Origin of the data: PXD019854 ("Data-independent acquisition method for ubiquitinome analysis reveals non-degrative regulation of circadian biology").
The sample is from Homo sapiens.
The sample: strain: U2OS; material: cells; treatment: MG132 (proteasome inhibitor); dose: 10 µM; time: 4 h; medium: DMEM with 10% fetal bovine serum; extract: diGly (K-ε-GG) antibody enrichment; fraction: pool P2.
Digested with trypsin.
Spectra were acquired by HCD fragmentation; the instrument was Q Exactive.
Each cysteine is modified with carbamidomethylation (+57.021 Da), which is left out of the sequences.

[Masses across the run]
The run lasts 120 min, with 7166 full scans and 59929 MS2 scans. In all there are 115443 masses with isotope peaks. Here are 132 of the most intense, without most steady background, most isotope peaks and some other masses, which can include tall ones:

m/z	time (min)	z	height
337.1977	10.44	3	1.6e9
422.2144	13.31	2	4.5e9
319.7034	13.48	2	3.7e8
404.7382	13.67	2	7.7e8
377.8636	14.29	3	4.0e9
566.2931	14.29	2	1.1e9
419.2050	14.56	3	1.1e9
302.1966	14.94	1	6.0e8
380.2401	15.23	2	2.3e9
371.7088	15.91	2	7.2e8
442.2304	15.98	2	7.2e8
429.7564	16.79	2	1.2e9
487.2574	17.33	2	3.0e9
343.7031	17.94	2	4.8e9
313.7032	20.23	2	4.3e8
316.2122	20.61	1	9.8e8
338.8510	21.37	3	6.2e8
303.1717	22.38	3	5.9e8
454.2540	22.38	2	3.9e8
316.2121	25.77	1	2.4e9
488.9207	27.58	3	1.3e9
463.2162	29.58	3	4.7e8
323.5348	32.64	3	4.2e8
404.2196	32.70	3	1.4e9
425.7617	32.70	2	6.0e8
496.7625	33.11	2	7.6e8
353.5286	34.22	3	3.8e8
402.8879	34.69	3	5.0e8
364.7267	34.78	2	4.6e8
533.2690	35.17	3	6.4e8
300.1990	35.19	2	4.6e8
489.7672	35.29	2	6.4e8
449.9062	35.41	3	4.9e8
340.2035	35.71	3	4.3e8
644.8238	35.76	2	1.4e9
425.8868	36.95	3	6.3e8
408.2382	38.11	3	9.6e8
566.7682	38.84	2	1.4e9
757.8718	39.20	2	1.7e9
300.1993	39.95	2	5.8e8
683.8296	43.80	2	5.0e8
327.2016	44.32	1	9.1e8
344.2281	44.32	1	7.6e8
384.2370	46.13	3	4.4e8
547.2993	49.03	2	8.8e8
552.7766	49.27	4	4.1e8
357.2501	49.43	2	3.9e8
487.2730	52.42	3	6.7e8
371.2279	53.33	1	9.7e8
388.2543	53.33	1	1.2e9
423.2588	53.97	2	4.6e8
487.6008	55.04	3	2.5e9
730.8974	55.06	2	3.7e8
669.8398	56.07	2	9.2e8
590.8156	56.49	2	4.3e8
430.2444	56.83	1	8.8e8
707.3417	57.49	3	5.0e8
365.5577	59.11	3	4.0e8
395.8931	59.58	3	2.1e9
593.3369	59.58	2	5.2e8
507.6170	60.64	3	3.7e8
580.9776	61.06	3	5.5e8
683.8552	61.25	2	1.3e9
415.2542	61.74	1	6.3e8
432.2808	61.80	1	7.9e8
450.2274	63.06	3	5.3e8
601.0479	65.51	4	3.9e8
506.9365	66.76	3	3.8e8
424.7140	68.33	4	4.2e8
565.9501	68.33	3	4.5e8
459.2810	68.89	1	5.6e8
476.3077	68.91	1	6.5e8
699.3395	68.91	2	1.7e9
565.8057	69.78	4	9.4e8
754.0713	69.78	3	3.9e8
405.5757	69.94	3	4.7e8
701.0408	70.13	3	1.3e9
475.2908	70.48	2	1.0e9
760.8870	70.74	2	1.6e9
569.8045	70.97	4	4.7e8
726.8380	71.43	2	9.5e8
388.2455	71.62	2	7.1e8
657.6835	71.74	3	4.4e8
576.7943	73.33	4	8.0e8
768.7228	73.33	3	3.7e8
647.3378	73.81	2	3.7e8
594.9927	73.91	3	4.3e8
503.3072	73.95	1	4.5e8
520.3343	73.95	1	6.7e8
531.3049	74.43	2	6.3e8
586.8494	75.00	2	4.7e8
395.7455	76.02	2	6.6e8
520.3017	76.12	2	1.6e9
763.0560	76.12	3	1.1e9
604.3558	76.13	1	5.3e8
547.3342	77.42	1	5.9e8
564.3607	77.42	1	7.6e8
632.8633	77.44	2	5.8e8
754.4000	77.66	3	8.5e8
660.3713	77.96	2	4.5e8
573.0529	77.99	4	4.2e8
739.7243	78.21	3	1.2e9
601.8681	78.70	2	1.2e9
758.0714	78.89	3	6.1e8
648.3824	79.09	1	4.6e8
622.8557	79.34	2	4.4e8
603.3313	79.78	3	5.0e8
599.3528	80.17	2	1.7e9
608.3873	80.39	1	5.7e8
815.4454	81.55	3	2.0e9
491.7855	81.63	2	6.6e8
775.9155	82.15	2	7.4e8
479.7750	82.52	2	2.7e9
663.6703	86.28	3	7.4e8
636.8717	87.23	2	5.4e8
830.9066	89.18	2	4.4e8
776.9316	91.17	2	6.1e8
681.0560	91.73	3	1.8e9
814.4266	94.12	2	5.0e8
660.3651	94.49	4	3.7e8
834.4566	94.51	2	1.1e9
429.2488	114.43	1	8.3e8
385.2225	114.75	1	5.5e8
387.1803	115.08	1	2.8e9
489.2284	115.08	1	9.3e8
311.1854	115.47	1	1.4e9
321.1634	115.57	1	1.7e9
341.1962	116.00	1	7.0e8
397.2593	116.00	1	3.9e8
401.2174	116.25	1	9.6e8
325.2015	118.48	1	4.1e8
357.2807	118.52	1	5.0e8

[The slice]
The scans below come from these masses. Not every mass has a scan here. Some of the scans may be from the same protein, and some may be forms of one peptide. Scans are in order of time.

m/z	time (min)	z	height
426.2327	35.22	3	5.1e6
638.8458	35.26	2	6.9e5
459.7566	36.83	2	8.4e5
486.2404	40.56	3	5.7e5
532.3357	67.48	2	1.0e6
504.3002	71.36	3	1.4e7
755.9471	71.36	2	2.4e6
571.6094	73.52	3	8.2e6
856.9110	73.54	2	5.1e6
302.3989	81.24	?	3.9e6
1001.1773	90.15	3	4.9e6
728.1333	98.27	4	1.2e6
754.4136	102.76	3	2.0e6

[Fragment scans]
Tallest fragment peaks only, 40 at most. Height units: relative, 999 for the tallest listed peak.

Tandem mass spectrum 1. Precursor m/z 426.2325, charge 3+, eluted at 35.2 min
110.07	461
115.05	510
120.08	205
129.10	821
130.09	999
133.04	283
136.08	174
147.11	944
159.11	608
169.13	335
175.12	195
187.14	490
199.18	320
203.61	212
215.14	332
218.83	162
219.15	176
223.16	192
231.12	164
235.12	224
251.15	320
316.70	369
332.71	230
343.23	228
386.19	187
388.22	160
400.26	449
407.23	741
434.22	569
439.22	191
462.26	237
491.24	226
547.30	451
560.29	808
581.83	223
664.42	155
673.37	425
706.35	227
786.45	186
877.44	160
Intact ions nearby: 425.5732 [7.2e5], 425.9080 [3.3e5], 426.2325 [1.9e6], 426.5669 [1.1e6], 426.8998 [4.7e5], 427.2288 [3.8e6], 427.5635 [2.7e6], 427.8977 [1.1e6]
Fragment assignments:
y1	147.11
y3	343.23
y4	400.26
y5	560.29
y6	673.37
y7	786.45
y8 2+	462.26
b3	491.24
b6	877.44
b6 2+	439.22
y1-H2O	129.10
y1-NH3	130.09
imm H	110.07
imm C(cam)	133.04
Likeliest peptide: [Gln->pyro-Glu]-QK[GG]HLICGPVK, probability 99%
Protein: DALR anticodon-binding domain-containing protein 3 (DALRD3, Q5D0E6)

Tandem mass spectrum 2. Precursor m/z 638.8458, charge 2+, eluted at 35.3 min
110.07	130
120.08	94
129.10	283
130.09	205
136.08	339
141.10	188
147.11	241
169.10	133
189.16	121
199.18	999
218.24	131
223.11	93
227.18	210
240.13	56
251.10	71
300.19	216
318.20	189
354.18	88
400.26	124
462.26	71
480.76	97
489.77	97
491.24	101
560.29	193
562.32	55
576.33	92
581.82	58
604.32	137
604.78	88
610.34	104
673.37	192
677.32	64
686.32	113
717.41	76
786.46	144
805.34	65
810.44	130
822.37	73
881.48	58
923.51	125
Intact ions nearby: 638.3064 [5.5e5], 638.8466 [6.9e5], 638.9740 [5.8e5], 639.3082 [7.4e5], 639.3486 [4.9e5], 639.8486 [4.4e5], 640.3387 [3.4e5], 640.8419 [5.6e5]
The same neutral mass as scan 1, at another charge and at about the same time. Recurring here: that scan's b3, y1, y4, y5, y6, y7 and y8 2+.
Fragment assignments:
y1	147.11
y4	400.26
y5	560.29
y6	673.37
y7	786.46
y8	923.51
y8 2+	462.26
b2	354.18
b3	491.24
b4	604.32
b5	717.41
y1-H2O	129.10
y1-NH3	130.09
a4	576.33
imm H	110.07
Likeliest peptide: [Gln->pyro-Glu]-QK[GG]HLICGPVK, probability 99%
Protein: DALR anticodon-binding domain-containing protein 3 (DALRD3, Q5D0E6)

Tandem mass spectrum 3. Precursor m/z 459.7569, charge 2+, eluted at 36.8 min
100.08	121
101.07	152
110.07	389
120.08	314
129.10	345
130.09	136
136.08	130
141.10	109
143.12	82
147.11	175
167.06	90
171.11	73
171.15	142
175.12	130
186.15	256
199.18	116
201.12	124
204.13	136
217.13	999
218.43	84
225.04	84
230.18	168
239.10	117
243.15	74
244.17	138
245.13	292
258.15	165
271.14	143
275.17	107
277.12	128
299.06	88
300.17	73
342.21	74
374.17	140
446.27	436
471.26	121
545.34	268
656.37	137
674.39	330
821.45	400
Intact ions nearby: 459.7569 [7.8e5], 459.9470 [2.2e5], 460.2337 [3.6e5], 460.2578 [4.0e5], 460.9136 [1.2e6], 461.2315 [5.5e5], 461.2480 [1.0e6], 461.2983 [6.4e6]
Fragment assignments:
y1	147.11
y2	204.13
y3	446.27
y4	545.34
y5	674.39
y6	821.45
b2	245.13
b3	374.17
y1-H2O	129.10
y1-NH3	130.09
y5-H2O	656.37
a2	217.13
internal-FE	277.12
internal-K[GG]G	300.17
internal-VK[GG]	342.21
internal-EVK[GG]	471.26
imm F	120.08
Likeliest peptide: PFEVK[GG]GK, probability 99%
Protein: Aminoacyl tRNA synthase complex-interacting multifunctional protein 1 (AIMP1, Q12904)

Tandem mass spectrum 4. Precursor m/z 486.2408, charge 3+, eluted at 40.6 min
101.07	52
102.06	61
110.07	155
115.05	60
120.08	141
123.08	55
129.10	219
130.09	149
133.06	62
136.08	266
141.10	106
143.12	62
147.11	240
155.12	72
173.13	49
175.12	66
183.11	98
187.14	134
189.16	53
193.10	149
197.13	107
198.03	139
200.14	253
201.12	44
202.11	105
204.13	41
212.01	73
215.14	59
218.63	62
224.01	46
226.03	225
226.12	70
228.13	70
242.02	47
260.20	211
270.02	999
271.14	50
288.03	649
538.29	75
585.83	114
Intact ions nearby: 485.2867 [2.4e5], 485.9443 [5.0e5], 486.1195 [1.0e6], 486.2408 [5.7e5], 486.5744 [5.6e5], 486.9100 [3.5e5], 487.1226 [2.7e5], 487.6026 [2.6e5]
Fragment assignments:
y1	147.11
y2	260.20
y4	538.29
b2	228.13
y1-H2O	129.10
y1-NH3	130.09
a2	200.14
imm Y	136.08
Likeliest peptide: NLGYNDK[GG]YDLK, probability 90%
Protein: Divergent protein kinase domain 1A (DIPK1A, Q5T7M9)

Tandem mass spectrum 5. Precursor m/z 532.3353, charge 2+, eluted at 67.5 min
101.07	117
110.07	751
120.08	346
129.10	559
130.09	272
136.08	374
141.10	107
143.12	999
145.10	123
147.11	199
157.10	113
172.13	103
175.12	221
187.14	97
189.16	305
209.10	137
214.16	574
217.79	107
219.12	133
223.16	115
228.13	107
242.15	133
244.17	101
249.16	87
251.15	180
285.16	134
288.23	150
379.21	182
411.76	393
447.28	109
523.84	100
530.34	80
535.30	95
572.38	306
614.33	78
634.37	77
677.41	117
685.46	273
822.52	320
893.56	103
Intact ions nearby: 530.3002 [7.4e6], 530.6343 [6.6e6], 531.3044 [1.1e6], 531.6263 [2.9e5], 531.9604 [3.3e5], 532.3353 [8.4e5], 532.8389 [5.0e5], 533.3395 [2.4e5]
Fragment assignments:
y1	147.11
y5	572.38
y6	685.46
b2	251.15
b3	379.21
y1-H2O	129.10
y1-NH3	130.09
a2	223.16
imm Q	101.07
imm H	110.07
Likeliest peptide: LHQLKVPTK, probability 75%; else other, probability 25%
Protein: Probable rRNA-processing protein EBP2 (EBNA1BP2, Q99848), if the peptide is right

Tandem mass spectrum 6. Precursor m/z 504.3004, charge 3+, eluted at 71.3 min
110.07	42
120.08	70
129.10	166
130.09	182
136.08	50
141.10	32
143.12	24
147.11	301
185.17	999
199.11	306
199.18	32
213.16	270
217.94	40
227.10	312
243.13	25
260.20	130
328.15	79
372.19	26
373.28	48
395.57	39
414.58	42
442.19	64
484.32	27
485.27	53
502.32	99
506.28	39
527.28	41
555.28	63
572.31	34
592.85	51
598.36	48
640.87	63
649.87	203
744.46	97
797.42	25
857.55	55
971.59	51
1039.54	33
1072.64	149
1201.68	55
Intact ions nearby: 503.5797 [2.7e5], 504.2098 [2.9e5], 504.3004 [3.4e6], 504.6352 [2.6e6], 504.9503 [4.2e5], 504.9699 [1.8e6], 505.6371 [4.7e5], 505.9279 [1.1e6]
Fragment assignments:
y1	147.11
y2	260.20
y3	373.28
y4	502.32
y5	744.46
y6	857.55
y7	971.59
y8	1072.64
y9	1201.68
y10 2+	649.87
b2	213.16
y1-H2O	129.10
y1-NH3	130.09
y4-H2O	484.32
y10-H2O 2+	640.87
a2	185.17
internal-PE-CO	199.11
internal-PE	227.10
internal-EL	243.13
internal-PET	328.15
internal-K[GG]E	372.19
internal-PETN	442.19
internal-LK[GG]E	485.27
internal-PETNL	555.28
internal-LK[GG]EL	598.36
internal-PETNLK[GG]	797.42
Likeliest peptide: IVPETNLK[GG]ELIK, probability 99%
Protein: Divergent protein kinase domain 1A (DIPK1A, Q5T7M9)

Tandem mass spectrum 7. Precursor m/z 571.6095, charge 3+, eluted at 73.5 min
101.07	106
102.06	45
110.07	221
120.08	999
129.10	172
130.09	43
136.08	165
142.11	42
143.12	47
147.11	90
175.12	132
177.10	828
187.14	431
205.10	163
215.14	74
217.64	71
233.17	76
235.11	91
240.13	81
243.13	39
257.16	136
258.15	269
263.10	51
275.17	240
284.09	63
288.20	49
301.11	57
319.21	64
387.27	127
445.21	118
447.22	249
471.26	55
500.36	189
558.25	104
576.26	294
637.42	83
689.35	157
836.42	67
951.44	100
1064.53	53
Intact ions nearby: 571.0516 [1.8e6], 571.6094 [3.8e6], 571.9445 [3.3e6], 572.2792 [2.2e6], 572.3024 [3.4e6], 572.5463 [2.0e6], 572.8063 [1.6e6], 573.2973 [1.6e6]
Fragment assignments:
y1	147.11
y2	275.17
y4	447.22
y5	576.26
y6	689.35
y7	836.42
y8	951.44
y9	1064.53
b2	205.10
y1-H2O	129.10
y1-NH3	130.09
y2-H2O	257.16
y2-NH3	258.15
y5-H2O	558.25
a2	177.10
internal-LE-CO	215.14
internal-FS	235.11
internal-LE	243.13
internal-DF	263.10
internal-GDQ	301.11
internal-SDK[GG]	445.21
internal-DK[GG]L	471.26
imm Q	101.07
imm E	102.06
imm F	120.08
Likeliest peptide: GFSDK[GG]LDFLEGDQK, probability 99%
Protein: Probable rRNA-processing protein EBP2 (EBNA1BP2, Q99848)

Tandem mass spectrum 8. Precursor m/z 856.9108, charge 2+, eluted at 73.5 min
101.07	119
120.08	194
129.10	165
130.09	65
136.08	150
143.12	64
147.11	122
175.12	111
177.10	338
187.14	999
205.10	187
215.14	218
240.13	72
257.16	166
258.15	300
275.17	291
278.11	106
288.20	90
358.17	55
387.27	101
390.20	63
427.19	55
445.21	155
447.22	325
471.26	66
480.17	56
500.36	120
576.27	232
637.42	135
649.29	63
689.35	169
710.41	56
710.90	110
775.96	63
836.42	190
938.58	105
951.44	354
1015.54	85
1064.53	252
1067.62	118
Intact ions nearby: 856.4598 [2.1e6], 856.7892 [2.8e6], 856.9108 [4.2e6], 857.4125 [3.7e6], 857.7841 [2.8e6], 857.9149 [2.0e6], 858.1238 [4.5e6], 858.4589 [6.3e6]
Same neutral mass as scan 7, at another charge and at about the same time. Shared peaks include that scan's y1, y2, y4, y5, y6, y7, y8 and y9.
Fragment assignments:
y1	147.11
y2	275.17
y3	390.20
y4	447.22
y5	576.27
y6	689.35
y7	836.42
y8	951.44
y9	1064.53
b2	205.10
b5	649.29
y1-H2O	129.10
y1-NH3	130.09
y2-H2O	257.16
y2-NH3	258.15
a2	177.10
internal-DK[GG]	358.17
internal-SDK[GG]-H2O	427.19
internal-SDK[GG]	445.21
internal-DK[GG]L	471.26
imm Q	101.07
imm F	120.08
Likeliest peptide: GFSDK[GG]LDFLEGDQK, probability 99%
Protein: Probable rRNA-processing protein EBP2 (EBNA1BP2, Q99848)

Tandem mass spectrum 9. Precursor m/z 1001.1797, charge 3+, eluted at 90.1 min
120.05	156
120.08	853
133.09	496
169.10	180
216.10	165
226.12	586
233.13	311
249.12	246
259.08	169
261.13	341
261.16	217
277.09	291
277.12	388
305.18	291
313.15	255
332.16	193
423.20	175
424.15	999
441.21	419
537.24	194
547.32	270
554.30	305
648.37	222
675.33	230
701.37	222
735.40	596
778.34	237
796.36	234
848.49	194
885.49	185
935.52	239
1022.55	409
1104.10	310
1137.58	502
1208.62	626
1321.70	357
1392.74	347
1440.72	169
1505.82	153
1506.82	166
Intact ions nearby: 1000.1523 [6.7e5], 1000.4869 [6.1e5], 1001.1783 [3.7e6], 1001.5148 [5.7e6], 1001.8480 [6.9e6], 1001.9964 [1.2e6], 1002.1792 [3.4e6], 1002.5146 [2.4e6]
Fragment assignments:
y3	305.18
y4	547.32
y5	648.37
y6	735.40
y7	848.49
y8	935.52
y9	1022.55
y10	1137.58
y11	1208.62
y12	1321.70
y13	1392.74
y14	1505.82
b2	277.12
b3	424.15
b4	537.24
b7	796.36
b7-H2O	778.34
a2	249.12
internal-AP	169.10
internal-QS	216.10
internal-PQ	226.12
internal-M[Oxidation]L-CO	233.13
internal-EM[Oxidation]-H2O	259.08
internal-M[Oxidation]L	261.13
internal-LF	261.16
internal-EM[Oxidation]	277.09
internal-PQS	313.15
internal-PQSQ	441.21
internal-PQSQL	554.30
internal-PQSQLF	701.37
imm F	120.08
y14 M+1	1506.82
Likeliest peptide: FEM[Oxidation]LSTAPQSQLFLALADSSISTK[GG]GTK, probability 99%
Protein: DALR anticodon-binding domain-containing protein 3 (DALRD3, Q5D0E6)

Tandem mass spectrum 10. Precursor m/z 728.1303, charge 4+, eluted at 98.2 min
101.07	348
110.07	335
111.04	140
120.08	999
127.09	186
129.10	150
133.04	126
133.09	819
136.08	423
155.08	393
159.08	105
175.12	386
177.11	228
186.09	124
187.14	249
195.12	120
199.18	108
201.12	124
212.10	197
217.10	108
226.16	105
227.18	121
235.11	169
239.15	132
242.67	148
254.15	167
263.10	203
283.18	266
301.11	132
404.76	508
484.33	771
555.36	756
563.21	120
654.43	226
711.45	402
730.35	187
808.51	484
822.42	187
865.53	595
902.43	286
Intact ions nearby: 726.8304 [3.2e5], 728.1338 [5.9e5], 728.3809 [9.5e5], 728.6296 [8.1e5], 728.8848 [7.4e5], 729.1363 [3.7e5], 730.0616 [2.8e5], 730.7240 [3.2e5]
Fragment assignments:
y1	175.12
y4	484.33
y4 2+	242.67
y5	555.36
y6	654.43
y7	711.45
y8	808.51
y8 2+	404.76
y9	865.53
b2	263.10
b5	563.21
b13 2+	730.35
b15 2+	822.42
b16 2+	902.43
a2	235.11
internal-GP-CO	127.09
internal-GP	155.08
internal-GQ	186.09
internal-LL-CO	199.18
internal-GPG	212.10
internal-LL	227.18
internal-PGV	254.15
internal-DGQ	301.11
imm Q	101.07
imm H	110.07
imm F	120.08
imm C(cam)	133.04
Likeliest peptide: FDDGQVPEHLLHALACLQGPGVAPVLR, probability 90%
Protein: DALR anticodon-binding domain-containing protein 3 (DALRD3, Q5D0E6)

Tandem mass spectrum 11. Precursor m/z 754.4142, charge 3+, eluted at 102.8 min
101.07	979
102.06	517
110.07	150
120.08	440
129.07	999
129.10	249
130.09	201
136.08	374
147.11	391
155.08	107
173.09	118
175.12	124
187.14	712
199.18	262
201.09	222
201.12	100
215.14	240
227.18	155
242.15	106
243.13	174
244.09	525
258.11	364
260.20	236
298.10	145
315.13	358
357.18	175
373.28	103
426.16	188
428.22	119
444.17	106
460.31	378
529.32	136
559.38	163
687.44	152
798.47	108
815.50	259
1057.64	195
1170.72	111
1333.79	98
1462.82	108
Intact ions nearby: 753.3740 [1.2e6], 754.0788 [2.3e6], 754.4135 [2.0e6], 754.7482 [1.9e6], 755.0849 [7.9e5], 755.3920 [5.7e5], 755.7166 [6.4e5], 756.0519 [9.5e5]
Fragment assignments:
y1	147.11
y2	260.20
y3	373.28
y3 2+	187.14
y4	460.31
y5	559.38
y6	687.44
y7	815.50
y8	1057.64
y8 2+	529.32
y9	1170.72
y10	1333.79
y11	1462.82
b2	129.07
b3	258.11
b5	444.17
y1-H2O	129.10
y1-NH3	130.09
y7-NH3	798.47
b5-H2O	426.16
a2	101.07
internal-AE-CO	173.09
internal-II-CO	199.18
internal-AE	201.09
internal-SL	201.12
internal-IE-CO	215.14
internal-II	227.18
internal-QI	242.15
internal-IE	243.13
internal-DQ	244.09
internal-ADQ	315.13
internal-DQI	357.18
internal-ADQI	428.22
imm E	102.06
imm Y	136.08
Likeliest peptide: GAEADQIIEYLK[GG]QQVSLLK selected as M+1, probability 99%
Protein: Aminoacyl tRNA synthase complex-interacting multifunctional protein 1 (AIMP1, Q12904)

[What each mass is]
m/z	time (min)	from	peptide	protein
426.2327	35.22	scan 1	[Gln->pyro-Glu]-QK[GG]HLICGPVK	DALRD3
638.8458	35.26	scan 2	[Gln->pyro-Glu]-QK[GG]HLICGPVK	DALRD3
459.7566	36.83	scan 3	PFEVK[GG]GK	AIMP1
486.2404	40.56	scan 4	NLGYNDK[GG]YDLK	DIPK1A
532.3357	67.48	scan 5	LHQLKVPTK (uncertain)	EBNA1BP2, if the peptide is right
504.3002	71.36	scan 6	IVPETNLK[GG]ELIK	DIPK1A
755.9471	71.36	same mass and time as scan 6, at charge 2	IVPETNLK[GG]ELIK	DIPK1A
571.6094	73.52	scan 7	GFSDK[GG]LDFLEGDQK	EBNA1BP2
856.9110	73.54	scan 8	GFSDK[GG]LDFLEGDQK	EBNA1BP2
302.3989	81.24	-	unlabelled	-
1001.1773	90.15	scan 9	FEM[Oxidation]LSTAPQSQLFLALADSSISTK[GG]GTK	DALRD3
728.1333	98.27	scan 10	FDDGQVPEHLLHALACLQGPGVAPVLR	DALRD3
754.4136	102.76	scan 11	GAEADQIIEYLK[GG]QQVSLLK selected as M+1	AIMP1

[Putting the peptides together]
- Scans 1, 2, 9 and 10: 3 peptides of DALR anticodon-binding domain-containing protein 3 (DALRD3, Q5D0E6). These scans cover residues 51-77, 309-318 and 372-398 of its 543 residues.
- Scans 3 and 11: 2 peptides of Aminoacyl tRNA synthase complex-interacting multifunctional protein 1 (AIMP1, Q12904). These scans cover residues 15-33 and 292-298 of its 312 residues.
- Scans 4 and 6: 2 peptides of Divergent protein kinase domain 1A (DIPK1A, Q5T7M9). These scans cover residues 299-309 and 316-327 of its 428 residues.